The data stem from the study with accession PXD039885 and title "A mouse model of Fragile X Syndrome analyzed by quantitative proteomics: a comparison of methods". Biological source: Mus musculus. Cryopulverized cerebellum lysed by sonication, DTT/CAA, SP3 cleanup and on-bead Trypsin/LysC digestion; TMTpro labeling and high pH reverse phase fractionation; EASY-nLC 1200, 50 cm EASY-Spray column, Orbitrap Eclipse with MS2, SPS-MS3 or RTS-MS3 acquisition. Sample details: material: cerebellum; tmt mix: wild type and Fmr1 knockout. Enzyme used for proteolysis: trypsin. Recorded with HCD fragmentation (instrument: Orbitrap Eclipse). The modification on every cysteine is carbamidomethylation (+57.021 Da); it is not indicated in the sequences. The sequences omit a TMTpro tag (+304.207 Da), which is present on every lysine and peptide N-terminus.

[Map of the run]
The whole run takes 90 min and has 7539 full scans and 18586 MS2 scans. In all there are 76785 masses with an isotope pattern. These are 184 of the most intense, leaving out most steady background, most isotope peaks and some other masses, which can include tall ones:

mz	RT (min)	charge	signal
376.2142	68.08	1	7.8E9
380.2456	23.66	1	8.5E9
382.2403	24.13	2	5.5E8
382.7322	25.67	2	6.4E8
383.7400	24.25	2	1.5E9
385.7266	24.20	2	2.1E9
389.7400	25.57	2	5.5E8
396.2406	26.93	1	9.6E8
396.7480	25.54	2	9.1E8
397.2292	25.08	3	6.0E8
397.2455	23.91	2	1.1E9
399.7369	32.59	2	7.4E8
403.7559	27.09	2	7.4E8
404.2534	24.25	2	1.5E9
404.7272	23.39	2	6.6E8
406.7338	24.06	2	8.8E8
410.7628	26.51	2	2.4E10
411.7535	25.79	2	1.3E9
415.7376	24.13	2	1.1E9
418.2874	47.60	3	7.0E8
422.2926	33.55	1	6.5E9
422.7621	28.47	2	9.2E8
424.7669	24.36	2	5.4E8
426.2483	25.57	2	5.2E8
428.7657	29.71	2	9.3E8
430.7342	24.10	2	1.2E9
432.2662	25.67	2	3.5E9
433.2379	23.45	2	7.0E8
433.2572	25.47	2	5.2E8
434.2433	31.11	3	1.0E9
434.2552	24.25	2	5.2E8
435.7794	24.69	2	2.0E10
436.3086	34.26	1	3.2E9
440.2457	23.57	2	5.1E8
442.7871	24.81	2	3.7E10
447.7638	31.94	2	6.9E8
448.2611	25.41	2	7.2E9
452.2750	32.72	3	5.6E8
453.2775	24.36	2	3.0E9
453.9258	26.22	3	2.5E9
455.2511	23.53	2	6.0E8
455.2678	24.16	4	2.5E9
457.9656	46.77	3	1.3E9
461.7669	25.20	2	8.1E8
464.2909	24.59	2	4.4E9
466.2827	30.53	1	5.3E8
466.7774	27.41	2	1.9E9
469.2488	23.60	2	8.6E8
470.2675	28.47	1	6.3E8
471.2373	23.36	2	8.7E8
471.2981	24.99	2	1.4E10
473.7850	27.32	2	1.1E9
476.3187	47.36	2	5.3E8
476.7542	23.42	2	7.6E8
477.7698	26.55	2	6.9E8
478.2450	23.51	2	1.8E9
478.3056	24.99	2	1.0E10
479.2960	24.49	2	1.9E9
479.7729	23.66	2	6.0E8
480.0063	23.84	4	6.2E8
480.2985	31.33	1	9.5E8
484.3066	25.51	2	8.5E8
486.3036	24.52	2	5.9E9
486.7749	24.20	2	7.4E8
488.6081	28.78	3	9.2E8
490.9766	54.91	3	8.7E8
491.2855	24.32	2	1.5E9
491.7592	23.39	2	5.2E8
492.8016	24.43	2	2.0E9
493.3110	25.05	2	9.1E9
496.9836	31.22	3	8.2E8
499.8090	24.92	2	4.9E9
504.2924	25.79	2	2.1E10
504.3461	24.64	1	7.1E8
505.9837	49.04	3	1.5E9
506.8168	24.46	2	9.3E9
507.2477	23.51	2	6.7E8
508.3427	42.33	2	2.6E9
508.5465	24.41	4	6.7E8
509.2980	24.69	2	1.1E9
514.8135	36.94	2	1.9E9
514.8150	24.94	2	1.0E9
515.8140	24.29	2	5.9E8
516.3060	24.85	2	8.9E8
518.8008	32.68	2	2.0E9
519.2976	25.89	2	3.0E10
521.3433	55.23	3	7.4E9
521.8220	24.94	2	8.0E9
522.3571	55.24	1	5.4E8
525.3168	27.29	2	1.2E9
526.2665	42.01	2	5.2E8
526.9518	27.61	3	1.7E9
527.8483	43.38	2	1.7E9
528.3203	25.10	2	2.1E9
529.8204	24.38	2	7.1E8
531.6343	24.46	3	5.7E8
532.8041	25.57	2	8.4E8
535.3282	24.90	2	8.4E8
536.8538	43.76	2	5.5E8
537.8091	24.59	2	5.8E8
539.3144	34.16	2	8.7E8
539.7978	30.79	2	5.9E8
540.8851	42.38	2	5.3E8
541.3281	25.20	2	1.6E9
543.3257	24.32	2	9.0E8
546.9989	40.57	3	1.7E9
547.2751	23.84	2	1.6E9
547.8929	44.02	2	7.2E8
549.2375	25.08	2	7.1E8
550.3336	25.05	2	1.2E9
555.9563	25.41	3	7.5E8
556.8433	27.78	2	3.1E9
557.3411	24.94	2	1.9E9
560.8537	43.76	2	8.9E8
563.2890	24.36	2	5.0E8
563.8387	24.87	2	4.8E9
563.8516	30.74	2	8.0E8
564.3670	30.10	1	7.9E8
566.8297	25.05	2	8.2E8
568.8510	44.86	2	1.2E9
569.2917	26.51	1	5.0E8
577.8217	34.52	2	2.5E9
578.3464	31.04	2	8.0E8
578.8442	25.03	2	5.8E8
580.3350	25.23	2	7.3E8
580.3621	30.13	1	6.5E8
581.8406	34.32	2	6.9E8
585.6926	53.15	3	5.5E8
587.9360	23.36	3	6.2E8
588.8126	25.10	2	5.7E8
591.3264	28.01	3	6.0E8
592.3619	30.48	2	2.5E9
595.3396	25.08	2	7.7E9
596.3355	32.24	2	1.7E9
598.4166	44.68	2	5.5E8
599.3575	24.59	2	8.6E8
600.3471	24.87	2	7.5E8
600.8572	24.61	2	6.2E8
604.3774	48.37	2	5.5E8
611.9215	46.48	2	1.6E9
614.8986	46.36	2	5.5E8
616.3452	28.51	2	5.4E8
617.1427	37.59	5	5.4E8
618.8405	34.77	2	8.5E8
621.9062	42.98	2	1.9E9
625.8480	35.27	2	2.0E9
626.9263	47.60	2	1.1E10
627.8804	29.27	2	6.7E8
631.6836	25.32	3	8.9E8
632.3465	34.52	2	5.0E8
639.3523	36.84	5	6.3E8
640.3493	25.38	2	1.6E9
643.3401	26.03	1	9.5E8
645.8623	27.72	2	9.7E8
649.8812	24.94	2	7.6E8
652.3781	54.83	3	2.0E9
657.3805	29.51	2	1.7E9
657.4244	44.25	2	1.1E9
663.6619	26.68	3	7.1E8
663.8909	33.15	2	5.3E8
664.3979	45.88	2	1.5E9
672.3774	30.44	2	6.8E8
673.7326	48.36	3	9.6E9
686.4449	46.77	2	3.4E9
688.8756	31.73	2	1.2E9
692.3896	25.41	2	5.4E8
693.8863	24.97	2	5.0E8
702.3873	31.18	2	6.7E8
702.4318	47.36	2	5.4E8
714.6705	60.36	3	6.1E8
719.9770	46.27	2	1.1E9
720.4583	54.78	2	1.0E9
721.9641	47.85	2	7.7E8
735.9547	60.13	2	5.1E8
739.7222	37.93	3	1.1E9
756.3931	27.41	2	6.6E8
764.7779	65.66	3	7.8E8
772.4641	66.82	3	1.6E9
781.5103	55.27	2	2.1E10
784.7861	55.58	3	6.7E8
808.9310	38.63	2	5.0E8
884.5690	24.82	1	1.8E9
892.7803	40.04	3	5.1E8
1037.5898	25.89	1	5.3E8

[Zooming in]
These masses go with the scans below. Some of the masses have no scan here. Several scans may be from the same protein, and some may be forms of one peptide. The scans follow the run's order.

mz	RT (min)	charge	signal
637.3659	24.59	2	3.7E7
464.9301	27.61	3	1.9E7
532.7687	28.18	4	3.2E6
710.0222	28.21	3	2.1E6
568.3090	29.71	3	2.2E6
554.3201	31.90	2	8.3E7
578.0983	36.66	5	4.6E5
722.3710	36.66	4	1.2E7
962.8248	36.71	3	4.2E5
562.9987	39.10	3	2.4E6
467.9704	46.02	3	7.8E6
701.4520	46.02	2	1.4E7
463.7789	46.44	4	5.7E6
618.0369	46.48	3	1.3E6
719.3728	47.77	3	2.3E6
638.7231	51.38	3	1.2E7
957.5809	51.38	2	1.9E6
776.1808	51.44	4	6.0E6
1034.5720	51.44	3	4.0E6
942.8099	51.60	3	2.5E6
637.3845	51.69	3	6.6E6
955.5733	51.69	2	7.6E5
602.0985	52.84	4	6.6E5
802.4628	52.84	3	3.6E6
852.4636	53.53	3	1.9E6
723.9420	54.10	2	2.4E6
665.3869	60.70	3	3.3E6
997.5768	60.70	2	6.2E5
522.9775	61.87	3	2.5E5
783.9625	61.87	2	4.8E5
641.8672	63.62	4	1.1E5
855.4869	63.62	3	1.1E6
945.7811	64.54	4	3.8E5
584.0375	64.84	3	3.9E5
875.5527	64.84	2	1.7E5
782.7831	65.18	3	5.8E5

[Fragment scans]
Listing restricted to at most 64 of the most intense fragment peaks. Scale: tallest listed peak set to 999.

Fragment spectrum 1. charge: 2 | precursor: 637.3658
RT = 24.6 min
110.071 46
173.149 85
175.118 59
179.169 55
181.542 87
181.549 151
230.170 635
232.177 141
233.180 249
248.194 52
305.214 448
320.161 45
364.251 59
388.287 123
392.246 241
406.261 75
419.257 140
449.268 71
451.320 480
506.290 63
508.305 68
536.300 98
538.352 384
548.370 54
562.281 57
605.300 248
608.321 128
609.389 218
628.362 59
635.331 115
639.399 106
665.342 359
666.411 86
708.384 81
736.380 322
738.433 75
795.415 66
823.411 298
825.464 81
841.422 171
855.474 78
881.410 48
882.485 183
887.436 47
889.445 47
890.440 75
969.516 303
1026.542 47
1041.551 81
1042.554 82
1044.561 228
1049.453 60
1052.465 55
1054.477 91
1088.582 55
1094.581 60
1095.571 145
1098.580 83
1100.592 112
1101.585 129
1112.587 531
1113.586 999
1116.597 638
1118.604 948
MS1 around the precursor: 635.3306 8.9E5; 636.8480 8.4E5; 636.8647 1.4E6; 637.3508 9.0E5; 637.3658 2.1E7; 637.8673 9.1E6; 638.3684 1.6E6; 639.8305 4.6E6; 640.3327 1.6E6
Best candidate: SGSEASK
Confidence: 99%
Also possible: -
From: Cyclin-dependent kinase 13 (Cdk13, Q69ZA1)
Peak annotations:
| m/z | ion |
|---|---|
| 451.32 | y1 +K |
| 538.35 | y2 +S |
| 609.39 | y3 +A |
| 738.43 | y4 +E |
| 825.46 | y5 +S |
| 882.49 | y6 +G |
| 392.25 | b1 +S |
| 449.27 | b2 +G |
| 536.30 | b3 +S |
| 665.34 | b4 +E |
| 736.38 | b5 +A |
| 823.41 | b6 +S |
| 364.25 | a1 |
| 508.31 | a3 |
| 708.38 | a5 |
| 795.42 | a6 |
| 628.36 | p-H2O 2+ |
| 305.21 | whole tag |

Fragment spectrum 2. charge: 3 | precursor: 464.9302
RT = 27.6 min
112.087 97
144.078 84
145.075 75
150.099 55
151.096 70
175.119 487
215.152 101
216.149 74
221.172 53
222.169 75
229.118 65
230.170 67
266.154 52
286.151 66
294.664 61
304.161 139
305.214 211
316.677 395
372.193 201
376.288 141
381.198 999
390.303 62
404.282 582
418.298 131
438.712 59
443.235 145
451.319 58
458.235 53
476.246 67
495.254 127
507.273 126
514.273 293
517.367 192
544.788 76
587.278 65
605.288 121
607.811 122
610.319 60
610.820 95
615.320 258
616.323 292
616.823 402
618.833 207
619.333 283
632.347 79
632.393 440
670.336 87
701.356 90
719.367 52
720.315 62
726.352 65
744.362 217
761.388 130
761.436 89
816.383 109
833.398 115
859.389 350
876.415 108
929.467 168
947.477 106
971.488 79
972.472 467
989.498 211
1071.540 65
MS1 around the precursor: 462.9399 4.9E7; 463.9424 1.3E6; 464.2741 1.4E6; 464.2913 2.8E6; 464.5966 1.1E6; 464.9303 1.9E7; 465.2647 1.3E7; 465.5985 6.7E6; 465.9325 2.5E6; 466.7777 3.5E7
Best candidate: VLDETARER
Confidence: 99%
Also possible: -
From: Lamin-B2 (Lmnb2, P21619)
Peak annotations:
| m/z | ion |
|---|---|
| 175.12 | y1 +R |
| 304.16 | y2 +E |
| 266.15 | y4 2+ +AR |
| 632.35 | y5 +T |
| 316.68 | y5 2+ |
| 761.39 | y6 +E |
| 381.20 | y6 2+ |
| 876.42 | y7 +D |
| 438.71 | y7 2+ |
| 989.50 | y8 +L |
| 495.25 | y8 2+ |
| 404.28 | b1 +V |
| 517.37 | b2 +L |
| 632.39 | b3 +D |
| 761.44 | b4 +E |
| 286.15 | y2-H2O |
| 443.24 | y3-NH3 |
| 514.27 | y4-NH3 |
| 615.32 | y5-NH3 |
| 744.36 | y6-NH3 |
| 372.19 | y6-H2O 2+ |
| 859.39 | y7-NH3 |
| 971.49 | y8-H2O |
| 972.47 | y8-NH3 |
| 376.29 | a1 |
| 229.12 | int. LD |
| 458.24 | int. ETAR |
| 112.09 | imm. R-NH3 |
| 305.21 | whole tag |

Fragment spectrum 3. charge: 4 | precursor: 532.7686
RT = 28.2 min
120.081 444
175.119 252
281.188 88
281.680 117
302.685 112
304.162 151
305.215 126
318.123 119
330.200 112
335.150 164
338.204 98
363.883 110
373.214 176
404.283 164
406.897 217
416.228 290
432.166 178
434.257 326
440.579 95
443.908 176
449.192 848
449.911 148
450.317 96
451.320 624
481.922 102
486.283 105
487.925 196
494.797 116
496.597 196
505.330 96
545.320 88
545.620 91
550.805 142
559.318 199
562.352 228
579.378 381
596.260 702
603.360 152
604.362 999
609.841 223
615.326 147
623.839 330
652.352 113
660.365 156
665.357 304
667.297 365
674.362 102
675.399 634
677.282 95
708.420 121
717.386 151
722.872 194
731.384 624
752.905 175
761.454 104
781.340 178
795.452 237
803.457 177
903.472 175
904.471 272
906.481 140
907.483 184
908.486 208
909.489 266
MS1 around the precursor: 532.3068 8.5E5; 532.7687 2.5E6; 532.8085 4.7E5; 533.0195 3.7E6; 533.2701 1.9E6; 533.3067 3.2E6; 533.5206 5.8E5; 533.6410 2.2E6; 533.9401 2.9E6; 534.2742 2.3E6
Best candidate: RRELEEETNAFNCR
Confidence: 99%
Also possible: -
From: Septin-8 (Septin8, Q8CHH9)
Peak annotations:
| m/z | ion |
|---|---|
| 175.12 | y1 +R |
| 335.15 | y2 +C |
| 449.19 | y3 +N |
| 596.26 | y4 +F |
| 667.30 | y5 +A |
| 781.34 | y6 +N |
| 494.80 | b5 2+ |
| 330.20 | b5 3+ |
| 559.32 | b6 2+ +E |
| 373.21 | b6 3+ |
| 623.84 | b7 2+ +E |
| 416.23 | b7 3+ |
| 674.36 | b8 2+ +T |
| 449.91 | b8 3+ |
| 731.38 | b9 2+ +N |
| 487.93 | b9 3+ |
| 318.12 | y2-NH3 |
| 432.17 | y3-NH3 |
| 486.28 | b5-NH3 2+ |
| 550.81 | b6-NH3 2+ |
| 615.33 | b7-NH3 2+ |
| 665.36 | b8-H2O 2+ |
| 722.87 | b9-NH3 2+ |
| 120.08 | imm. F |
| 305.22 | whole tag |

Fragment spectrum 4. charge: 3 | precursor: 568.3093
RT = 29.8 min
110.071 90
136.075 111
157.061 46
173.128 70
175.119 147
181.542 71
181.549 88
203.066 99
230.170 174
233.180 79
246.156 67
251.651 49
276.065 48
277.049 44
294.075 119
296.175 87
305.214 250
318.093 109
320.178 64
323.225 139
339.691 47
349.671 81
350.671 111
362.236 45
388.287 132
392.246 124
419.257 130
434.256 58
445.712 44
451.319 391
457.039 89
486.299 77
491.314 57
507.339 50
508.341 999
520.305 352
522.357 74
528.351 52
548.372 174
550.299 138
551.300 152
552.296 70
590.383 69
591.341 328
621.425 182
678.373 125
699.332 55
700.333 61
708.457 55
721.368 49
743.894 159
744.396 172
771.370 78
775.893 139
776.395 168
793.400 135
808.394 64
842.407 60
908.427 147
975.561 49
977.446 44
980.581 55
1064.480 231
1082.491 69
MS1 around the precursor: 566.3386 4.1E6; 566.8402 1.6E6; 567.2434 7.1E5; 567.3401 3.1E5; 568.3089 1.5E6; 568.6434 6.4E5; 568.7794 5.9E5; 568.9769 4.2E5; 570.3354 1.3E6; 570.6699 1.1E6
Best candidate: SQASDDSSLGK
Confidence: 99%
Also possible: -
From: GATOR1 complex protein DEPDC5 (Depdc5, P61460)
Peak annotations:
| m/z | ion |
|---|---|
| 451.32 | y1 +K |
| 508.34 | y2 +G |
| 621.43 | y3 +L |
| 708.46 | y4 +S |
| 392.25 | b1 +S |
| 520.31 | b2 +Q |
| 591.34 | b3 +A |
| 678.37 | b4 +S |
| 793.40 | b5 +D |
| 908.43 | b6 +D |
| 1082.49 | b8 +SS |
| 491.31 | y2-NH3 |
| 977.45 | b7-H2O |
| 1064.48 | b8-H2O |
| 203.07 | int. SD |
| 318.09 | int. SDD |
| 305.21 | whole tag |

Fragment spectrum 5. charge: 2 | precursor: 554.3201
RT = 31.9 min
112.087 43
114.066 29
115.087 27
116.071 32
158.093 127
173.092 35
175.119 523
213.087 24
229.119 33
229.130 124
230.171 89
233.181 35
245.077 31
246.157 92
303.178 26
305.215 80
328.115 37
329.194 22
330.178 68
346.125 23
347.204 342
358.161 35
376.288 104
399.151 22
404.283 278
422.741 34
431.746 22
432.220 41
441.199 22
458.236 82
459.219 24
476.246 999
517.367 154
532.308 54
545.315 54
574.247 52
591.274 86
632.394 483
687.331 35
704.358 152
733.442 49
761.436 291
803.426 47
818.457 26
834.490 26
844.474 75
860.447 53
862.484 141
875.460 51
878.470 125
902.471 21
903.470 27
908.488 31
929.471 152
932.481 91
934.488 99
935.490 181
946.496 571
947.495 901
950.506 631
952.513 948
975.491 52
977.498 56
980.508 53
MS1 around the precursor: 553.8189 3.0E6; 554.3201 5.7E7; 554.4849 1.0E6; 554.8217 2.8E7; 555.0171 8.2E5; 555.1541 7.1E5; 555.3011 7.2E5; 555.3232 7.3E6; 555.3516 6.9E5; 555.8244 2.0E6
Compared with scan 2, this peptide measures about 285.14 Da lighter. The peaks in common include that scan's b1, b2, b3, b4 and y1. Moved by the same mass: that scan's y5 to 347.20 (y3 here), y6 to 476.25 (y4 here), y7 to 591.27 (y5 here), y8 to 704.36 (y6 here).
Best candidate: VLDETAR
Confidence: 99%
Also possible: -
From: Lamin-B2 (Lmnb2, P21619)
Peak annotations:
| m/z | ion |
|---|---|
| 175.12 | y1 +R |
| 246.16 | y2 +A |
| 347.20 | y3 +T |
| 476.25 | y4 +E |
| 591.27 | y5 +D |
| 704.36 | y6 +L |
| 404.28 | b1 +V |
| 517.37 | b2 +L |
| 632.39 | b3 +D |
| 761.44 | b4 +E |
| 862.48 | b5 +T |
| 158.09 | y1-NH3 |
| 229.13 | y2-NH3 |
| 329.19 | y3-H2O |
| 330.18 | y3-NH3 |
| 458.24 | y4-H2O |
| 459.22 | y4-NH3 |
| 574.25 | y5-NH3 |
| 687.33 | y6-NH3 |
| 844.47 | b5-H2O |
| 376.29 | a1 |
| 733.44 | a4 |
| 834.49 | a5 |
| 545.32 | p-H2O 2+ |
| 173.09 | int. TA |
| 229.12 | int. LD |
| 245.08 | int. DE |
| 328.12 | int. DET-H2O |
| 346.13 | int. DET |
| 358.16 | int. LDE |
| 112.09 | imm. R-NH3 |
| 305.22 | whole tag |

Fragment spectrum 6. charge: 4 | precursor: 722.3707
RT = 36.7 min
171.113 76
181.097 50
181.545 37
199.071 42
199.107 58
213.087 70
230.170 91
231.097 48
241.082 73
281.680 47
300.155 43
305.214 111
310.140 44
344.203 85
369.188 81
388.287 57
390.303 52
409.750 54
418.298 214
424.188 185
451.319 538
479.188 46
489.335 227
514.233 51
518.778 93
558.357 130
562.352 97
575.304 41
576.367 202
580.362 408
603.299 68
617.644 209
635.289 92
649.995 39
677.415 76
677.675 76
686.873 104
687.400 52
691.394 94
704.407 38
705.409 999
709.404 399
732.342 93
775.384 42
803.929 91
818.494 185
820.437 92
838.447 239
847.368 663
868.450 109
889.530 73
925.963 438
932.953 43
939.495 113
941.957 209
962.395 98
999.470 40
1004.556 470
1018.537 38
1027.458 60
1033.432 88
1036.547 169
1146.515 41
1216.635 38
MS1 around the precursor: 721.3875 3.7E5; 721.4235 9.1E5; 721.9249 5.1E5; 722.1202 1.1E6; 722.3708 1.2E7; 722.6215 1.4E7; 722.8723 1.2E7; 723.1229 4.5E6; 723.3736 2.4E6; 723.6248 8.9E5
Best candidate: LASELADPDRPHEDPTEEEK
Confidence: 99%
Also possible: -
From: Sodium-dependent phosphate transporter 2 (Slc20a2, Q80UP8)
Peak annotations:
| m/z | ion |
|---|---|
| 451.32 | y1 +K |
| 580.36 | y2 +E |
| 709.40 | y3 +E |
| 838.45 | y4 +E |
| 939.50 | y5 +T |
| 1036.55 | y6 +P |
| 518.78 | y6 2+ |
| 941.96 | y13 2+ |
| 999.47 | y14 2+ +D |
| 418.30 | b1 +L |
| 489.34 | b2 +A |
| 576.37 | b3 +S |
| 705.41 | b4 +E |
| 818.49 | b5 +L |
| 889.53 | b6 +A |
| 1004.56 | b7 +D |
| 1216.64 | b9 +PD |
| 686.87 | b10 2+ +R |
| 803.93 | b12 2+ +PH |
| 868.45 | b13 2+ +E |
| 925.96 | b14 2+ +D |
| 617.64 | b14 3+ |
| 650.00 | b15 3+ +P |
| 562.35 | y2-H2O |
| 281.68 | y2-H2O 2+ |
| 691.39 | y3-H2O |
| 820.44 | y4-H2O |
| 1018.54 | y6-H2O |
| 932.95 | y13-H2O 2+ |
| 558.36 | b3-H2O |
| 687.40 | b4-H2O |
| 390.30 | a1 |
| 677.42 | a4 |
| 171.11 | int. PT-CO |
| 181.10 | int. PT-H2O |
| 199.11 | int. PT |
| 213.09 | int. DP |
| 231.10 | int. TE |
| 300.16 | int. LAD |
| 369.19 | int. PDR |
| 479.19 | int. PHED |
| 603.30 | int. PDRPH |
| 732.34 | int. PDRPHE |
| 305.21 | whole tag |

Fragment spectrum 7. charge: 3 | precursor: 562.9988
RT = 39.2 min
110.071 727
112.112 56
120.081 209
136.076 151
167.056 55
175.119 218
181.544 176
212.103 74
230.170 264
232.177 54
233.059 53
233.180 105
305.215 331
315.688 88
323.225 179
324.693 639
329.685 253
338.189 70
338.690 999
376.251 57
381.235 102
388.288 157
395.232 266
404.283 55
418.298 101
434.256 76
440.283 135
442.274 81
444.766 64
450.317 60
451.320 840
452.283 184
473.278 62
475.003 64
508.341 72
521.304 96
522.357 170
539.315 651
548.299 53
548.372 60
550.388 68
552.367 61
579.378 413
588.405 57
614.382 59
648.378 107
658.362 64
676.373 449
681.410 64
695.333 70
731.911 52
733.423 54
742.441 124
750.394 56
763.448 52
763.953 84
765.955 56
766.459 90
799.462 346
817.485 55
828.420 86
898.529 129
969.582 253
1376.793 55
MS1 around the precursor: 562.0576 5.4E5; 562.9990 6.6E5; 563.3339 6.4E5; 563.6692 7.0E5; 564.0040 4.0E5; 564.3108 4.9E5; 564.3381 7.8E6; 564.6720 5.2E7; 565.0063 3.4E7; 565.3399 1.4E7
Best candidate: FSHLVGYGAK
Confidence: 99%
Also possible: -
From: Mitochondrial intermediate peptidase (Mipep, A6H611)
Peak annotations:
| m/z | ion |
|---|---|
| 451.32 | y1 +K |
| 522.36 | y2 +A |
| 579.38 | y3 +G |
| 742.44 | y4 +Y |
| 799.46 | y5 +G |
| 898.53 | y6 +V |
| 452.28 | b1 +F |
| 539.32 | b2 +S |
| 676.37 | b3 +H |
| 338.69 | b3 2+ |
| 395.23 | b4 2+ +L |
| 444.77 | b5 2+ +V |
| 473.28 | b6 2+ +G |
| 521.30 | b2-H2O |
| 658.36 | b3-H2O |
| 329.69 | b3-H2O 2+ |
| 648.38 | a3 |
| 110.07 | imm. H |
| 120.08 | imm. F |
| 136.08 | imm. Y |
| 305.22 | whole tag |

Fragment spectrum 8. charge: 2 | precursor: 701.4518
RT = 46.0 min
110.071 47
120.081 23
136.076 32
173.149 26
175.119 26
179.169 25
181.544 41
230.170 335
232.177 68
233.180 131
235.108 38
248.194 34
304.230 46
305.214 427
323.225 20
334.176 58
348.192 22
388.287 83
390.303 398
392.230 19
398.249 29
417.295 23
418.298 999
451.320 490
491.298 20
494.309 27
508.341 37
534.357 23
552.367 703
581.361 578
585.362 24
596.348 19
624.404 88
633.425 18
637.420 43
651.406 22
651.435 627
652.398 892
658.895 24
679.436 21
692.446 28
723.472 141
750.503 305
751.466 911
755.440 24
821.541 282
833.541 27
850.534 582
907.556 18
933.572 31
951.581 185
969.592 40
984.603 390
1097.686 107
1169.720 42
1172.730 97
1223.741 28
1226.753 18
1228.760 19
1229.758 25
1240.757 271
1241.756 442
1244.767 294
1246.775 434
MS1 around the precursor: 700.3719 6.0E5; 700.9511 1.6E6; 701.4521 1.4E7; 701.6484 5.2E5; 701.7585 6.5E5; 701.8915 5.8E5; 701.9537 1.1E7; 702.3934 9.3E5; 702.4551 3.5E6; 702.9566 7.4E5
Best candidate: LYAVVTK
Confidence: 99%
Also possible: -
From: Tyrosine-protein kinase Lyn (Lyn, P25911)
Peak annotations:
| m/z | ion |
|---|---|
| 451.32 | y1 +K |
| 552.37 | y2 +T |
| 651.44 | y3 +V |
| 750.50 | y4 +V |
| 821.54 | y5 +A |
| 984.60 | y6 +Y |
| 418.30 | b1 +L |
| 581.36 | b2 +Y |
| 652.40 | b3 +A |
| 751.47 | b4 +V |
| 850.53 | b5 +V |
| 951.58 | b6 +T |
| 534.36 | y2-H2O |
| 633.43 | y3-H2O |
| 933.57 | b6-H2O |
| 390.30 | a1 |
| 624.40 | a3 |
| 723.47 | a4 |
| 692.45 | p-H2O 2+ |
| 235.11 | int. YA |
| 334.18 | int. YAV |
| 136.08 | imm. Y |
| 305.21 | whole tag |

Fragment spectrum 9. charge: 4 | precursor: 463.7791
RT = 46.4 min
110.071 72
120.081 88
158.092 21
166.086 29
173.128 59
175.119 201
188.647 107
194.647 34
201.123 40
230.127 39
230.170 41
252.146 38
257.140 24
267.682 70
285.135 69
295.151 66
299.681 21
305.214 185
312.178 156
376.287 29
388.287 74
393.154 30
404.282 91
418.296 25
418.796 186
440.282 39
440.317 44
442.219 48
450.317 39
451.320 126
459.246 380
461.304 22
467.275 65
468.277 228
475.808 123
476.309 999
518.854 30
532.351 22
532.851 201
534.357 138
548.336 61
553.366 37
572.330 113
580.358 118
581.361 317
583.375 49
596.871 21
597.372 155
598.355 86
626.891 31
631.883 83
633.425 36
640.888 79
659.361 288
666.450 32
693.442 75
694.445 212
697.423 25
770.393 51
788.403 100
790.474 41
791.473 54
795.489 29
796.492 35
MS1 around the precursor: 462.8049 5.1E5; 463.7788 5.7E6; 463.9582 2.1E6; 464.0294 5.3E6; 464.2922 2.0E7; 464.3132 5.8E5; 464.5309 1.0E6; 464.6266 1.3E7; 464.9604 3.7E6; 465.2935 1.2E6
Best candidate: VKDLESLFHR
Confidence: 99%
Also possible: -
From: Lamin-B2 (Lmnb2, P21619)
Peak annotations:
| m/z | ion |
|---|---|
| 175.12 | y1 +R |
| 312.18 | y2 +H |
| 459.25 | y3 +F |
| 230.13 | y3 2+ |
| 572.33 | y4 +L |
| 659.36 | y5 +S |
| 788.40 | y6 +E |
| 404.28 | b1 +V |
| 418.80 | b2 2+ +K |
| 476.31 | b3 2+ +D |
| 532.85 | b4 2+ +L |
| 597.37 | b5 2+ +E |
| 640.89 | b6 2+ +S |
| 697.42 | b7 2+ +L |
| 158.09 | y1-NH3 |
| 295.15 | y2-NH3 |
| 442.22 | y3-NH3 |
| 770.39 | y6-H2O |
| 631.88 | b6-H2O 2+ |
| 376.29 | a1 |
| 173.13 | int. SL-CO |
| 201.12 | int. SL |
| 257.14 | int. FH-CO |
| 285.14 | int. FH |
| 548.34 | int. KD |
| 110.07 | imm. H |
| 120.08 | imm. F |
| 305.21 | whole tag |

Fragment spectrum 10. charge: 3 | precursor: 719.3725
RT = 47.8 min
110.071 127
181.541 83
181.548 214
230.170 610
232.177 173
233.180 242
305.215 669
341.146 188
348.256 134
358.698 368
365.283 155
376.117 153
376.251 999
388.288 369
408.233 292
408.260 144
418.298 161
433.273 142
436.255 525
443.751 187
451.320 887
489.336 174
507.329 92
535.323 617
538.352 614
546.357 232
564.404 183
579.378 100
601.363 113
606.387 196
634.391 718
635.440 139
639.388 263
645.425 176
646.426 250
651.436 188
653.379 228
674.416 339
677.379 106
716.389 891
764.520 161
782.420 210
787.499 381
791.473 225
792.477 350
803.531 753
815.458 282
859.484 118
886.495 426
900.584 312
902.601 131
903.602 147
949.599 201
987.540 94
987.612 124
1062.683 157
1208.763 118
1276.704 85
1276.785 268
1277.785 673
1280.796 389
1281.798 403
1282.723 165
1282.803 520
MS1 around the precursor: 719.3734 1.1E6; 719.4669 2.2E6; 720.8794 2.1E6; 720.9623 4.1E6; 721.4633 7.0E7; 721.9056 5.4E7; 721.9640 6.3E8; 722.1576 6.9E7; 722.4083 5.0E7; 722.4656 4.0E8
Best candidate: APQDVAMEDLEDKS
Confidence: 99%
Also possible: -
From: Uncharacterized protein C11orf98 homolog (Q9D937)
Peak annotations:
| m/z | ion |
|---|---|
| 538.35 | y2 +KS |
| 653.38 | y3 +D |
| 782.42 | y4 +E |
| 376.25 | b1 +A |
| 601.36 | b3 +PQ |
| 716.39 | b4 +D |
| 815.46 | b5 +V |
| 886.50 | b6 +A |
| 348.26 | a1 |
| 341.15 | int. PQD |
| 376.12 | int. MED |
| 677.38 | int. EDK |
| 305.22 | whole tag |
Probable co-eluting peptide: MVVPAALK, charge 2, m/z 718.96; its peaks: y1 451.32, b2 535.32, y2 564.40, b3 634.39, y3 635.44, y5 803.53, y6 902.60

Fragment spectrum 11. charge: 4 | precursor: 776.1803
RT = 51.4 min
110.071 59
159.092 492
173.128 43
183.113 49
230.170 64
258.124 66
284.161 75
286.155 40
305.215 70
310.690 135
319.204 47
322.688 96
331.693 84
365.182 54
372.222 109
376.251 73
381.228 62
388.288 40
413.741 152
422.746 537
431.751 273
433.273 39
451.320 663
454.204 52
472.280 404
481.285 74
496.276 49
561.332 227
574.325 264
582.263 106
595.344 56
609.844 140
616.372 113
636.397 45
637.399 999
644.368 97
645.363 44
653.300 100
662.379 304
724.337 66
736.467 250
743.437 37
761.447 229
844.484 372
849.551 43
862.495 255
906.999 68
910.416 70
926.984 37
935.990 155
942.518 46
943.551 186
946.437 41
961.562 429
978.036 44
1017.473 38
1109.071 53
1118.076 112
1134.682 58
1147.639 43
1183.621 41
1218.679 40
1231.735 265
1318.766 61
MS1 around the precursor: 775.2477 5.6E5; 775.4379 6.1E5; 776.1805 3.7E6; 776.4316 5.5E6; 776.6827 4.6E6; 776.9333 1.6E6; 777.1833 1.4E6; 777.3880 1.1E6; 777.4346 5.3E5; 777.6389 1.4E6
Best candidate: AGQTVTVWAAGAGATHSPPSTLVWK
Confidence: 99%
Also possible: -
From: Lamin-B2 (Lmnb2, P21619)
Peak annotations:
| m/z | ion |
|---|---|
| 451.32 | y1 +K |
| 637.40 | y2 +W |
| 319.20 | y2 2+ |
| 736.47 | y3 +V |
| 849.55 | y4 +L |
| 1134.68 | y7 +PST |
| 1231.74 | y8 +P |
| 616.37 | y8 2+ |
| 1318.77 | y9 +S |
| 907.00 | y15 2+ |
| 942.52 | y16 2+ +A |
| 978.04 | y17 2+ +A |
| 376.25 | b1 +A |
| 433.27 | b2 +G |
| 561.33 | b3 +Q |
| 662.38 | b4 +T |
| 761.45 | b5 +V |
| 862.50 | b6 +T |
| 961.56 | b7 +V |
| 1147.64 | b8 +W |
| 1218.68 | b9 +A |
| 935.99 | b17 2+ |
| 1183.62 | b22 2+ |
| 310.69 | y2-NH3 2+ |
| 644.37 | b4-H2O |
| 743.44 | b5-H2O |
| 844.48 | b6-H2O |
| 943.55 | b7-H2O |
| 926.98 | b17-H2O 2+ |
| 1118.08 | b21-H2O 2+ |
| 258.12 | int. WA |
| 286.16 | int. VW |
| 496.28 | int. PPSTL |
| 595.34 | int. PPSTLV |
| 110.07 | imm. H |
| 159.09 | imm. W |
| 305.22 | whole tag |

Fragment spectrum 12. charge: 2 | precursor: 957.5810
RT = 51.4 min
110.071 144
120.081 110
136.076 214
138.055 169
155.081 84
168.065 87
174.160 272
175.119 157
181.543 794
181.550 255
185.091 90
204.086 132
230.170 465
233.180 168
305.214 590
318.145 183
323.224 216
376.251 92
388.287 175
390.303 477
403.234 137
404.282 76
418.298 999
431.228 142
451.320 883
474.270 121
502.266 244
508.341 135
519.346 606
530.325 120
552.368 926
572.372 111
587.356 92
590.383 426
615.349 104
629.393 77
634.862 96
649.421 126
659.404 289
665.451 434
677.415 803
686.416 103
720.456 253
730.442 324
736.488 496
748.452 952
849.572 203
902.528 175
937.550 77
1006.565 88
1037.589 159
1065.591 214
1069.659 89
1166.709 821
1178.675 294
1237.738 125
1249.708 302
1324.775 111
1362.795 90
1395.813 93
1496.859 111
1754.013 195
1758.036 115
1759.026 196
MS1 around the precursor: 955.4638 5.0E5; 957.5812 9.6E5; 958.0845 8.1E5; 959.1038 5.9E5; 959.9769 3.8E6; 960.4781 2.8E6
Best candidate: LTASAPGYLAITK
Confidence: 99%
Also possible: -
From: Carboxypeptidase E (Cpe, Q00493)
Peak annotations:
| m/z | ion |
|---|---|
| 451.32 | y1 +K |
| 552.37 | y2 +T |
| 665.45 | y3 +I |
| 736.49 | y4 +A |
| 849.57 | y5 +L |
| 1069.66 | y7 +GY |
| 1166.71 | y8 +P |
| 1237.74 | y9 +A |
| 1324.78 | y10 +S |
| 1395.81 | y11 +A |
| 1496.86 | y12 +T |
| 418.30 | b1 +L |
| 519.35 | b2 +T |
| 590.38 | b3 +A |
| 677.42 | b4 +S |
| 748.45 | b5 +A |
| 902.53 | b7 +PG |
| 1065.59 | b8 +Y |
| 1178.68 | b9 +L |
| 1249.71 | b10 +A |
| 1362.80 | b11 +I |
| 572.37 | b3-H2O |
| 659.40 | b4-H2O |
| 730.44 | b5-H2O |
| 390.30 | a1 |
| 649.42 | a4 |
| 720.46 | a5 |
| 1037.59 | a8 |
| 155.08 | int. PG |
| 318.15 | int. PGY |
| 431.23 | int. PGYL |
| 502.27 | int. PGYLA |
| 615.35 | int. PGYLAI |
| 136.08 | imm. Y |
| 305.21 | whole tag |

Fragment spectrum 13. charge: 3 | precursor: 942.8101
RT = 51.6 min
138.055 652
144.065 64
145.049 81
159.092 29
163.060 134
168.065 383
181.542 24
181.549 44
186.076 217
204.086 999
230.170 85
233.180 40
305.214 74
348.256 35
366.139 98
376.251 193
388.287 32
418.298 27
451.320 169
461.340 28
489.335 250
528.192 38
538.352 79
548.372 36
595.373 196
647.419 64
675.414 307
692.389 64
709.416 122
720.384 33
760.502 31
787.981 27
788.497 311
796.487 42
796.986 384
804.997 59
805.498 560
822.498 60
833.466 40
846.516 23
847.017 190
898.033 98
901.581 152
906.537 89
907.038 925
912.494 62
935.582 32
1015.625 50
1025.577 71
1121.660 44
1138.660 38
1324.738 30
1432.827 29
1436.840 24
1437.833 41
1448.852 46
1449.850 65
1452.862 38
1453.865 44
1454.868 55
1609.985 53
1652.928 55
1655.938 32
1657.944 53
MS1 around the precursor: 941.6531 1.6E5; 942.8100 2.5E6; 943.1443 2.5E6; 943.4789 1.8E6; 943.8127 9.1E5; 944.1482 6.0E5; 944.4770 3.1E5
Best candidate: ALWLLN[Glycan:HexNAc2Hex5]GSK
Confidence: 90%
Also possible: -
From: Semaphorin-4G (Sema4g, Q9WUH7)
Peak annotations:
| m/z | ion |
|---|---|
| 451.32 | y1 +K |
| 538.35 | y2 +S |
| 595.37 | y3 +G |
| 709.42 | y4 +N |
| 822.50 | y5 +L |
| 935.58 | y6 +L |
| 1121.66 | y7 +W |
| 376.25 | b1 +A |
| 489.34 | b2 +L |
| 675.41 | b3 +W |
| 788.50 | b4 +L |
| 901.58 | b5 +L |
| 1015.63 | b6 +N |
| 692.39 | y4-NH3 |
| 348.26 | a1 |
| 461.34 | a2 |
| 647.42 | a3 |
| 760.50 | a4 |
| 138.06 | HexNAc fragment |
| 144.07 | HexNAc fragment |
| 168.07 | HexNAc-2H2O |
| 186.08 | HexNAc-H2O |
| 204.09 | HexNAc |
| 366.14 | HexHexNAc |
| 528.19 | Hex2HexNAc |
| 805.50 | Y0 2+ |
| 907.04 | Y1 2+ |
| 1609.99 | Y0 |
| 159.09 | imm. W |
| 305.21 | whole tag |

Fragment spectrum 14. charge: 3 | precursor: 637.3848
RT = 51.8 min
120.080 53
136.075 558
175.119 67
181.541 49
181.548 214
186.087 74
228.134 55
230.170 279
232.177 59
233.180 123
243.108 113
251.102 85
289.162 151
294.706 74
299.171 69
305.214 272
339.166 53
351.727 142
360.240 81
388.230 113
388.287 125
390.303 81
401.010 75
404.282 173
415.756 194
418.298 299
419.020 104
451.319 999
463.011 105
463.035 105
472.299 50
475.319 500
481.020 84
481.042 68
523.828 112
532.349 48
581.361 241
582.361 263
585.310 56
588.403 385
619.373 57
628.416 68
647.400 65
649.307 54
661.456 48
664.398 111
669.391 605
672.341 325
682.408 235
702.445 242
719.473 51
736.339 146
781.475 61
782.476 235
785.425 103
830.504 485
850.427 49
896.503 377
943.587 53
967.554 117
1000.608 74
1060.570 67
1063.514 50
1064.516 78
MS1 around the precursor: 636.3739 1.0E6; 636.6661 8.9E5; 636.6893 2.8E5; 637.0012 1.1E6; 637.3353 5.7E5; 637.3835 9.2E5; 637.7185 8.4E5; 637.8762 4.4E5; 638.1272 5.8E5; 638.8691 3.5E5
Best candidate: VALNQIGQISMK
Confidence: 99%
Also possible: -
From: Ribosome-recycling factor, mitochondrial (Mrrf, Q9D6S7)
Peak annotations:
| m/z | ion |
|---|---|
| 451.32 | y1 +K |
| 582.36 | y2 +M |
| 669.39 | y3 +S |
| 782.48 | y4 +I |
| 967.55 | y6 +GQ |
| 404.28 | b1 +V |
| 475.32 | b2 +A |
| 588.40 | b3 +L |
| 702.45 | b4 +N |
| 830.50 | b5 +Q |
| 943.59 | b6 +I |
| 1000.61 | b7 +G |
| 299.17 | int. ALN |
| 305.21 | whole tag |

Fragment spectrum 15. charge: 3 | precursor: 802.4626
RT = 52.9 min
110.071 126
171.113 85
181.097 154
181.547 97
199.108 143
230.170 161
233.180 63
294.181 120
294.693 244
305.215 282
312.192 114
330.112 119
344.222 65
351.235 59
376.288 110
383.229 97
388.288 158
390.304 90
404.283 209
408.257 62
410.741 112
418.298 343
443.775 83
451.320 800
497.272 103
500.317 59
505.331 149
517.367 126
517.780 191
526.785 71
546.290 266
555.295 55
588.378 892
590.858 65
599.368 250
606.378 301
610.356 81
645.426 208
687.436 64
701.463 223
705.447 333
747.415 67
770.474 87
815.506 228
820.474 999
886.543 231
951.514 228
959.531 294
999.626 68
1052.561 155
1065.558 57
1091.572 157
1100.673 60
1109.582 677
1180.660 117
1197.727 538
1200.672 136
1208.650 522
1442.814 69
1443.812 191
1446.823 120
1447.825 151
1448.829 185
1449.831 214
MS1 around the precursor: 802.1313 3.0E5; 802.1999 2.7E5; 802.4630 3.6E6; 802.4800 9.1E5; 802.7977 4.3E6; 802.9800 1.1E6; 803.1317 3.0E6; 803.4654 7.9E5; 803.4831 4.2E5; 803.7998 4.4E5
Best candidate: LSTVDMTGVPTLANLHK
Confidence: 99%
Also possible: -
From: Phosphatidylglycerophosphatase and protein-tyrosine phosphatase 1 (Ptpmt1, Q66GT5)
Peak annotations:
| m/z | ion |
|---|---|
| 451.32 | y1 +K |
| 588.38 | y2 +H |
| 294.69 | y2 2+ |
| 701.46 | y3 +L |
| 351.24 | y3 2+ |
| 815.51 | y4 +N |
| 408.26 | y4 2+ |
| 886.54 | y5 +A |
| 443.78 | y5 2+ |
| 999.63 | y6 +L |
| 500.32 | y6 2+ |
| 1100.67 | y7 +T |
| 1197.73 | y8 +P |
| 599.37 | y8 2+ |
| 418.30 | b1 +L |
| 505.33 | b2 +S |
| 606.38 | b3 +T |
| 705.45 | b4 +V |
| 820.47 | b5 +D |
| 951.51 | b6 +M |
| 1052.56 | b7 +T |
| 1109.58 | b8 +G |
| 1208.65 | b9 +V |
| 590.86 | y8-NH3 2+ |
| 687.44 | b4-H2O |
| 1091.57 | b8-H2O |
| 390.30 | a1 |
| 1180.66 | a9 |
| 171.11 | int. PT-CO |
| 181.10 | int. PT-H2O |
| 199.11 | int. PT |
| 294.18 | int. PTL-H2O |
| 312.19 | int. PTL |
| 383.23 | int. PTLA |
| 497.27 | int. PTLAN |
| 610.36 | int. PTLANL |
| 110.07 | imm. H |
| 305.22 | whole tag |

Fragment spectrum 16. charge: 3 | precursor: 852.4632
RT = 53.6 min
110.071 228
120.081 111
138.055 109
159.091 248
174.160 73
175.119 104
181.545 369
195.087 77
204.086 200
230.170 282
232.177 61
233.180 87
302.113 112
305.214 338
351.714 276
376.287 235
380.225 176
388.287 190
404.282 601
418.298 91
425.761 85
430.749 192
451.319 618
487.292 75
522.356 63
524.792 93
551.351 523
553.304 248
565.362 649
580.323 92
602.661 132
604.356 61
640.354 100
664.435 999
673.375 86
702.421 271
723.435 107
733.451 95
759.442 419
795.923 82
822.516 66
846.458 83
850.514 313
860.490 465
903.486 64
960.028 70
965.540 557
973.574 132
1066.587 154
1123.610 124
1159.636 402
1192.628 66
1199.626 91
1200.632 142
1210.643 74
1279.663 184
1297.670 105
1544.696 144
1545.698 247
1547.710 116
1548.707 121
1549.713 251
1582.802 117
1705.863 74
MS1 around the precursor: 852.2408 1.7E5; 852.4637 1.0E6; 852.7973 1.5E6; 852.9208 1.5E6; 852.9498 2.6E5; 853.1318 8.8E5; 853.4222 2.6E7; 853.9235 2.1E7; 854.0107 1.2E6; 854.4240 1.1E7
Best candidate: VFLWDTGSSVGEITGHNK
Confidence: 99%
Also possible: -
From: WD repeat-containing protein 1 (Wdr1, O88342)
Peak annotations:
| m/z | ion |
|---|---|
| 451.32 | y1 +K |
| 565.36 | y2 +N |
| 702.42 | y3 +H |
| 351.71 | y3 2+ |
| 759.44 | y4 +G |
| 380.23 | y4 2+ |
| 860.49 | y5 +T |
| 430.75 | y5 2+ |
| 973.57 | y6 +I |
| 487.29 | y6 2+ |
| 1159.64 | y8 +GE |
| 580.32 | y8 2+ |
| 673.38 | y10 2+ +SV |
| 795.92 | y13 2+ +TGS |
| 1705.86 | y14 +D |
| 404.28 | b1 +V |
| 551.35 | b2 +F |
| 664.44 | b3 +L |
| 850.51 | b4 +W |
| 965.54 | b5 +D |
| 1066.59 | b6 +T |
| 1123.61 | b7 +G |
| 1210.64 | b8 +S |
| 1297.67 | b9 +S |
| 1582.80 | b12 +VGE |
| 1192.63 | b8-H2O |
| 1279.66 | b9-H2O |
| 376.29 | a1 |
| 822.52 | a4 |
| 846.46 | p-H2O 3+ |
| 195.09 | int. GH |
| 302.11 | int. WD |
| 110.07 | imm. H |
| 120.08 | imm. F |
| 159.09 | imm. W |
| 305.21 | whole tag |

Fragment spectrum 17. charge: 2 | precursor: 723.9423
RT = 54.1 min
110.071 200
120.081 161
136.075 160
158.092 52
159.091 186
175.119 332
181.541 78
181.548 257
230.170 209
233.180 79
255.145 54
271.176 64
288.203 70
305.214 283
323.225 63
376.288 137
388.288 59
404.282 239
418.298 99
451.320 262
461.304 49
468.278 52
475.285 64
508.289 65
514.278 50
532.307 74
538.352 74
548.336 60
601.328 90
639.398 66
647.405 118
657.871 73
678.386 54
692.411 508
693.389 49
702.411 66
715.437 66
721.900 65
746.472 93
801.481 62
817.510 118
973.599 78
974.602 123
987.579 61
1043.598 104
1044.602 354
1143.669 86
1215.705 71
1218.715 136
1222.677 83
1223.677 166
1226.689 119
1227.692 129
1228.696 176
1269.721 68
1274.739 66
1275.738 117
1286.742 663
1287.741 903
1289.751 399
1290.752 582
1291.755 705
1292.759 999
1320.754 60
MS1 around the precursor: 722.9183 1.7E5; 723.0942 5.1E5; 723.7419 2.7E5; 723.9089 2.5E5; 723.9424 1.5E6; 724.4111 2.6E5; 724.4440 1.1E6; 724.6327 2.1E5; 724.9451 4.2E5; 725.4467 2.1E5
Best candidate: VGSVVAVGWIR
Confidence: 99%
Also possible: -
From: Sodium-dependent phosphate transporter 2 (Slc20a2, Q80UP8)
Peak annotations:
| m/z | ion |
|---|---|
| 175.12 | y1 +R |
| 288.20 | y2 +I |
| 1043.60 | y10 |
| 404.28 | b1 +V |
| 461.30 | b2 +G |
| 548.34 | b3 +S |
| 647.41 | b4 +V |
| 746.47 | b5 +V |
| 817.51 | b6 +A |
| 973.60 | b8 +VG |
| 158.09 | y1-NH3 |
| 271.18 | y2-NH3 |
| 514.28 | y4-NH3 |
| 376.29 | a1 |
| 159.09 | imm. W |
| 305.21 | whole tag |

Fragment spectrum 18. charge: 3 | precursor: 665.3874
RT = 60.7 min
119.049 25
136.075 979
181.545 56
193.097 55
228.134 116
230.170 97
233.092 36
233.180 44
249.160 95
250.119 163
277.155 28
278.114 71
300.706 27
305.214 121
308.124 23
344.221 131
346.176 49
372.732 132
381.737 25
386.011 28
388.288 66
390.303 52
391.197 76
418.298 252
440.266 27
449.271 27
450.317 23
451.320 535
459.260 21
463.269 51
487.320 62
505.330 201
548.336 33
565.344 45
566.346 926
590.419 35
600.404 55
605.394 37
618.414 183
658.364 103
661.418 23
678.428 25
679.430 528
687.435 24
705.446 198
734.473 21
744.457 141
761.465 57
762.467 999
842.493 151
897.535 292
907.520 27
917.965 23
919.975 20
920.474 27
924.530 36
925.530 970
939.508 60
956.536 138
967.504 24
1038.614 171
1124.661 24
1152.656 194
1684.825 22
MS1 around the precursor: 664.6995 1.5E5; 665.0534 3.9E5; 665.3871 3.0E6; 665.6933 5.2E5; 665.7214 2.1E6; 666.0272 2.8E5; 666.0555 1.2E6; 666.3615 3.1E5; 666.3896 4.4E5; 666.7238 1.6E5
Best candidate: ISLSGYINYLDK
Confidence: 99%
Also possible: -
From: WD repeat-containing protein 1 (Wdr1, O88342)
Peak annotations:
| m/z | ion |
|---|---|
| 451.32 | y1 +K |
| 566.35 | y2 +D |
| 679.43 | y3 +L |
| 842.49 | y4 +Y |
| 956.54 | y5 +N |
| 418.30 | b1 +I |
| 505.33 | b2 +S |
| 618.41 | b3 +L |
| 705.45 | b4 +S |
| 762.47 | b5 +G |
| 925.53 | b6 +Y |
| 1038.61 | b7 +I |
| 1152.66 | b8 +N |
| 548.34 | y2-H2O |
| 661.42 | y3-H2O |
| 939.51 | y5-NH3 |
| 487.32 | b2-H2O |
| 600.40 | b3-H2O |
| 687.44 | b4-H2O |
| 744.46 | b5-H2O |
| 907.52 | b6-H2O |
| 390.30 | a1 |
| 590.42 | a3 |
| 734.47 | a5 |
| 897.54 | a6 |
| 1124.66 | a8 |
| 228.13 | int. IN |
| 249.16 | int. YI-CO |
| 250.12 | int. NY-CO |
| 277.16 | int. YI |
| 278.11 | int. NY |
| 308.12 | int. SGY |
| 391.20 | int. YIN |
| 136.08 | imm. Y |
| 305.21 | whole tag |

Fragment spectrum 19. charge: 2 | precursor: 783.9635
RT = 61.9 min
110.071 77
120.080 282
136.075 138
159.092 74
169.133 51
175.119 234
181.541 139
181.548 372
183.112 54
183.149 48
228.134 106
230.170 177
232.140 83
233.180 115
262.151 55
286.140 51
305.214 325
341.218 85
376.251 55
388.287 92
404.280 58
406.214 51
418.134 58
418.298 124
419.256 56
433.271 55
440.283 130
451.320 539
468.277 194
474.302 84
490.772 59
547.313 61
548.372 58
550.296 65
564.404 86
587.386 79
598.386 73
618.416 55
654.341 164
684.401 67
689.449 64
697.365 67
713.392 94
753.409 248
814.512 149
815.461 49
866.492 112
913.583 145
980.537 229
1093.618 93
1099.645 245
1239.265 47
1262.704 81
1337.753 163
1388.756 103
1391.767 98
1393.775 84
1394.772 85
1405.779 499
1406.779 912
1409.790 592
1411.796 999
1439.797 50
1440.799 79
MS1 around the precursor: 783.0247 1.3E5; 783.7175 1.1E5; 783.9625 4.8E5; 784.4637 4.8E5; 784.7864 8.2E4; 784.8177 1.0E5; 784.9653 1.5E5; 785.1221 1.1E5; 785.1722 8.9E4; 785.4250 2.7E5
Best candidate: YGEVLNLVLSR
Confidence: 99%
Also possible: -
From: DnaJ homolog subfamily C member 17 (Dnajc17, Q91WT4)
Peak annotations:
| m/z | ion |
|---|---|
| 175.12 | y1 +R |
| 262.15 | y2 +S |
| 474.30 | y4 +VL |
| 587.39 | y5 +L |
| 814.51 | y7 +LN |
| 913.58 | y8 +V |
| 1099.65 | y10 +GE |
| 468.28 | b1 +Y |
| 654.34 | b3 +GE |
| 753.41 | b4 +V |
| 866.49 | b5 +L |
| 980.54 | b6 +N |
| 1093.62 | b7 +L |
| 684.40 | y6-NH3 |
| 440.28 | a1 |
| 286.14 | int. GEV |
| 341.22 | int. LNL |
| 136.08 | imm. Y |
| 305.21 | whole tag |

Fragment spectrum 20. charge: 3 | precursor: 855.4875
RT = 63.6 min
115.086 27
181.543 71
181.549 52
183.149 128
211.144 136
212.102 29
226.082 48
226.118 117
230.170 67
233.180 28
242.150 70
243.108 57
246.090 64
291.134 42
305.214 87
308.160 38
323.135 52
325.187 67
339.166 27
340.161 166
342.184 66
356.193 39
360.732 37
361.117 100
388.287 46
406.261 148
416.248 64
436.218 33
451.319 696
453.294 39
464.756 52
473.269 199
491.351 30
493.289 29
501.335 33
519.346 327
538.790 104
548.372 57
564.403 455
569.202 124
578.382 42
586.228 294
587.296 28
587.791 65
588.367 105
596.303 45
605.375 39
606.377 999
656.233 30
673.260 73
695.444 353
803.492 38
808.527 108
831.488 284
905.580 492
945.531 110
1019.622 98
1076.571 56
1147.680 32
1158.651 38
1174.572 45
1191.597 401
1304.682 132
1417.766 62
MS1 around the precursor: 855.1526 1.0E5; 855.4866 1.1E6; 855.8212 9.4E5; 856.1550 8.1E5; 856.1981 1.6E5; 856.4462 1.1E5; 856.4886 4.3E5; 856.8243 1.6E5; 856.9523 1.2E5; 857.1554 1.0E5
Best candidate: TISPQNMDILQNPLMIK
Confidence: 99%
Also possible: -
From: Alpha-N-acetylgalactosaminidase (Naga, Q9QWR8)
Peak annotations:
| m/z | ion |
|---|---|
| 451.32 | y1 +K |
| 564.40 | y2 +I |
| 695.44 | y3 +M |
| 808.53 | y4 +L |
| 905.58 | y5 +P |
| 453.29 | y5 2+ |
| 1019.62 | y6 +N |
| 1147.68 | y7 +Q |
| 406.26 | b1 +T |
| 519.35 | b2 +I |
| 606.38 | b3 +S |
| 831.49 | b5 +PQ |
| 945.53 | b6 +N |
| 1076.57 | b7 +M |
| 1191.60 | b8 +D |
| 1304.68 | b9 +I |
| 1417.77 | b10 +L |
| 501.34 | b2-H2O |
| 588.37 | b3-H2O |
| 1174.57 | b8-NH3 |
| 491.35 | a2 |
| 578.38 | a3 |
| 803.49 | a5 |
| 183.15 | int. PL-CO |
| 211.14 | int. PL |
| 212.10 | int. NP |
| 226.12 | int. PQ |
| 242.15 | int. LQ |
| 243.11 | int. QN |
| 246.09 | int. NM |
| 325.19 | int. NPL |
| 340.16 | int. PQN |
| 342.18 | int. PLM |
| 356.19 | int. LQN |
| 361.12 | int. NMD |
| 586.23 | int. PQNMD |
| 305.21 | whole tag |

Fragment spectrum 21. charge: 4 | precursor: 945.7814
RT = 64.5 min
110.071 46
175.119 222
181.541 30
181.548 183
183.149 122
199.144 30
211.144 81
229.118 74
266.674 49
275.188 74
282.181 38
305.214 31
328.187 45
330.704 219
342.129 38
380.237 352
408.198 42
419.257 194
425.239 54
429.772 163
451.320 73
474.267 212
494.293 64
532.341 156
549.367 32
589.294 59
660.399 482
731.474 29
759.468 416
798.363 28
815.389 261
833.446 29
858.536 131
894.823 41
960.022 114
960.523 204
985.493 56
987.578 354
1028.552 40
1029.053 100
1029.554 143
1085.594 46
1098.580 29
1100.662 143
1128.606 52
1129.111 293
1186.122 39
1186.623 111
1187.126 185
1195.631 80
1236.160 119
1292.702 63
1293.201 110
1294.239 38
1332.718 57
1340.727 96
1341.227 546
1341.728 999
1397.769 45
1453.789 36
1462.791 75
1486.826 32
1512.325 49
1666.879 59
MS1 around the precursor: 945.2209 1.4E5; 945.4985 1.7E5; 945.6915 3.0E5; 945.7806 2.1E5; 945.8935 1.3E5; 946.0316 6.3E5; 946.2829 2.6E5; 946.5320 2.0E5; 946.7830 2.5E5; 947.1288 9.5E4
Best candidate: NIQVVELPIVDSLHPRPPYLPLAVPEDLADR
Confidence: 99%
Also possible: -
From: Alpha-(1,6)-fucosyltransferase (Fut8, Q9WTS2)
Peak annotations:
| m/z | ion |
|---|---|
| 175.12 | y1 +R |
| 474.27 | y4 +LAD |
| 589.29 | y5 +D |
| 815.39 | y7 +PE |
| 408.20 | y7 2+ |
| 985.49 | y9 +AV |
| 1098.58 | y10 +L |
| 1195.63 | y11 +P |
| 833.45 | y15 2+ |
| 960.02 | y17 2+ +PR |
| 1028.55 | y18 2+ +H |
| 1128.61 | y20 2+ +SL |
| 1186.12 | y21 2+ +D |
| 1340.73 | y24 2+ +PIV |
| 419.26 | b1 +N |
| 532.34 | b2 +I |
| 660.40 | b3 +Q |
| 759.47 | b4 +V |
| 858.54 | b5 +V |
| 987.58 | b6 +E |
| 1100.66 | b7 +L |
| 798.36 | y7-NH3 |
| 731.47 | a4 |
| 282.18 | int. PLA |
| 328.19 | int. VVE |
| 342.13 | int. PED |
| 425.24 | int. PIVD |
| 110.07 | imm. H |
| 305.21 | whole tag |
| 960.52 | y17 2+ isotope |

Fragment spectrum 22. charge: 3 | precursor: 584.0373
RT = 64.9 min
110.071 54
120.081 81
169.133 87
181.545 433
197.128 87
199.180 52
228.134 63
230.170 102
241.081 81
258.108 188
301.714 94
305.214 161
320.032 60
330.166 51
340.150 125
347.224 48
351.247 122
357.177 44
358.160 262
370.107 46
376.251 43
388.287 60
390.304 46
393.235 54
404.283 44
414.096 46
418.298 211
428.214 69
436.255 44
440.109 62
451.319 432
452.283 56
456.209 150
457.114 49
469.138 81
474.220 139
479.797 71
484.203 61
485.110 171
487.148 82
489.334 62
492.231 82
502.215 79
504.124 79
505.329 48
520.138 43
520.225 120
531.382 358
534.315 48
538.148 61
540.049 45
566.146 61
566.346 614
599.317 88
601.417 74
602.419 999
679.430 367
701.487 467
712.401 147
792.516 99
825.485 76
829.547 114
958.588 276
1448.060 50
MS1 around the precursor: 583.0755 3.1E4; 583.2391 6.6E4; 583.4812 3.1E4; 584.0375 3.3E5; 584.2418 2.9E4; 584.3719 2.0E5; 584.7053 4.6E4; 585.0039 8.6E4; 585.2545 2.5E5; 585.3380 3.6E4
Best candidate: LLAVQELLDK
Confidence: 99%
Also possible: -
From: Endonuclease/exonuclease/phosphatase family domain-containing protein 1 (Eepd1, Q3TGW2)
Peak annotations:
| m/z | ion |
|---|---|
| 451.32 | y1 +K |
| 566.35 | y2 +D |
| 679.43 | y3 +L |
| 792.52 | y4 +L |
| 418.30 | b1 +L |
| 531.38 | b2 +L |
| 602.42 | b3 +A |
| 701.49 | b4 +V |
| 829.55 | b5 +Q |
| 958.59 | b6 +E |
| 390.30 | a1 |
| 228.13 | int. VQ |
| 258.11 | int. QE |
| 357.18 | int. VQE |
| 428.21 | int. AVQE |
| 305.21 | whole tag |

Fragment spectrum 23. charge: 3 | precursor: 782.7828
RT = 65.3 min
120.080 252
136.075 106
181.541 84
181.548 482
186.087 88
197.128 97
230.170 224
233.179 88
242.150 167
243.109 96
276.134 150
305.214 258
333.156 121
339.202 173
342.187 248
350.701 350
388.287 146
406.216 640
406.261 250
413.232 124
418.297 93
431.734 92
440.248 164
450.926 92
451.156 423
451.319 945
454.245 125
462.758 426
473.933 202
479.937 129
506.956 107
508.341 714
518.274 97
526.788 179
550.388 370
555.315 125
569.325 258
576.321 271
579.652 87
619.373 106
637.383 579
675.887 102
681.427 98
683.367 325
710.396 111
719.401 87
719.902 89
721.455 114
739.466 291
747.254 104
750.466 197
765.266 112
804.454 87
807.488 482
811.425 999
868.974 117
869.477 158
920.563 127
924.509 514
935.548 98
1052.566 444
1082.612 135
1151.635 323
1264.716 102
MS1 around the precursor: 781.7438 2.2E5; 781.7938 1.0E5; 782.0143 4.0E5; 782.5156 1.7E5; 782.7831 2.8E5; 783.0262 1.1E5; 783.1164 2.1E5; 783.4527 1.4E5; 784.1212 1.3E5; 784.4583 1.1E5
Best candidate: TYNQLQVIFQGIEGK
Confidence: 99%
Also possible: -
From: Splicing factor Cactin (Cactin, Q9CS00)
Peak annotations:
| m/z | ion |
|---|---|
| 451.32 | y1 +K |
| 508.34 | y2 +G |
| 637.38 | y3 +E |
| 750.47 | y4 +I |
| 807.49 | y5 +G |
| 935.55 | y6 +Q |
| 1082.61 | y7 +F |
| 406.26 | b1 +T |
| 569.33 | b2 +Y |
| 683.37 | b3 +N |
| 811.43 | b4 +Q |
| 924.51 | b5 +L |
| 1052.57 | b6 +Q |
| 1151.64 | b7 +V |
| 1264.72 | b8 +I |
| 619.37 | y3-H2O |
| 186.09 | int. QG |
| 242.15 | int. QL |
| 243.11 | int. NQ |
| 276.13 | int. FQ |
| 333.16 | int. FQG |
| 120.08 | imm. F |
| 136.08 | imm. Y |
| 305.21 | whole tag |

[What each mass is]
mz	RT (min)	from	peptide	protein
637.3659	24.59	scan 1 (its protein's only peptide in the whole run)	SGSEASK	Cdk13 (rests on one peptide)
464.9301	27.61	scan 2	VLDETARER	Lmnb2
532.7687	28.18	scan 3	RRELEEETNAFNCR	Septin8
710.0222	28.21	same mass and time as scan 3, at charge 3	RRELEEETNAFNCR	Septin8
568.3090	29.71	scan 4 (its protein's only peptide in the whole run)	SQASDDSSLGK	Depdc5 (rests on one peptide)
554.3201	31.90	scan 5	VLDETAR	Lmnb2
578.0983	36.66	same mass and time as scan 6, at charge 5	LASELADPDRPHEDPTEEEK	Slc20a2
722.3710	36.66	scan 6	LASELADPDRPHEDPTEEEK	Slc20a2
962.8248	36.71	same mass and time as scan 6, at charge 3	LASELADPDRPHEDPTEEEK	Slc20a2
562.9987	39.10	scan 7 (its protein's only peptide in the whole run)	FSHLVGYGAK	Mipep (rests on one peptide)
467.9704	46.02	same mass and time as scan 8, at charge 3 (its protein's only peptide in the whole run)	LYAVVTK	Lyn (rests on one peptide)
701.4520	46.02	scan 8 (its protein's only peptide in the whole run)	LYAVVTK	Lyn (rests on one peptide)
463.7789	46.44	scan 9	VKDLESLFHR	Lmnb2
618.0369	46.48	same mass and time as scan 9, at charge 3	VKDLESLFHR	Lmnb2
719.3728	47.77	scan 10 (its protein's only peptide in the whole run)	APQDVAMEDLEDKS	Uncharacterized protein C11orf98 homolog (Q9D937) (rests on one peptide)
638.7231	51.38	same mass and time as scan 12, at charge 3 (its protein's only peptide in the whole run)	LTASAPGYLAITK	Cpe (rests on one peptide)
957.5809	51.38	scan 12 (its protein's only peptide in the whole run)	LTASAPGYLAITK	Cpe (rests on one peptide)
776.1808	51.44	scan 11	AGQTVTVWAAGAGATHSPPSTLVWK	Lmnb2
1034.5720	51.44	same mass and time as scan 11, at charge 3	AGQTVTVWAAGAGATHSPPSTLVWK	Lmnb2
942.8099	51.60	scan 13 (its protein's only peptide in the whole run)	ALWLLN[Glycan:HexNAc2Hex5]GSK	Sema4g (rests on one peptide)
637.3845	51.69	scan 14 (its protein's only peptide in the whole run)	VALNQIGQISMK	Mrrf (rests on one peptide)
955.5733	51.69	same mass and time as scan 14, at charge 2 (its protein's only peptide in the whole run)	VALNQIGQISMK	Mrrf (rests on one peptide)
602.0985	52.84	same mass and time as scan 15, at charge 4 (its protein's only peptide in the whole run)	LSTVDMTGVPTLANLHK	Ptpmt1 (rests on one peptide)
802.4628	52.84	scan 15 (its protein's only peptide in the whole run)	LSTVDMTGVPTLANLHK	Ptpmt1 (rests on one peptide)
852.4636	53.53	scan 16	VFLWDTGSSVGEITGHNK	Wdr1
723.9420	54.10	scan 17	VGSVVAVGWIR	Slc20a2
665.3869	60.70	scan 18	ISLSGYINYLDK	Wdr1
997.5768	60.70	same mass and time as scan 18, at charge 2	ISLSGYINYLDK	Wdr1
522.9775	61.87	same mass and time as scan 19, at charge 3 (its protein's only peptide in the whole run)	YGEVLNLVLSR	Dnajc17 (rests on one peptide)
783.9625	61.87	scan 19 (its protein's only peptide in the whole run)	YGEVLNLVLSR	Dnajc17 (rests on one peptide)
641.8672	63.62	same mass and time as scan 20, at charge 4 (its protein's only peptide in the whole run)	TISPQNMDILQNPLMIK	Naga (rests on one peptide)
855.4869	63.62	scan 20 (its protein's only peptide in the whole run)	TISPQNMDILQNPLMIK	Naga (rests on one peptide)
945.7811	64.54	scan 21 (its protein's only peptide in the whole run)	NIQVVELPIVDSLHPRPPYLPLAVPEDLADR	Fut8 (rests on one peptide)
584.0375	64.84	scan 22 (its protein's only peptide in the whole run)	LLAVQELLDK	Eepd1 (rests on one peptide)
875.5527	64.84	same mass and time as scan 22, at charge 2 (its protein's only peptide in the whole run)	LLAVQELLDK	Eepd1 (rests on one peptide)
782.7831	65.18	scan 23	TYNQLQVIFQGIEGK	Cactin

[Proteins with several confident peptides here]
- Scans 2, 5, 9 and 11: 4 peptides of Lamin-B2 (Lmnb2, P21619). These scans cover residues 84-92, 127-136 and 501-525 of its 596 residues.
- Scans 6 and 17: 2 peptides of Sodium-dependent phosphate transporter 2 (Slc20a2, Q80UP8). These scans cover residues 457-476 and 600-610 of its 656 residues.
- Scans 16 and 18: 2 peptides of WD repeat-containing protein 1 (Wdr1, O88342). These scans cover residues 130-147 and 295-306 of its 606 residues.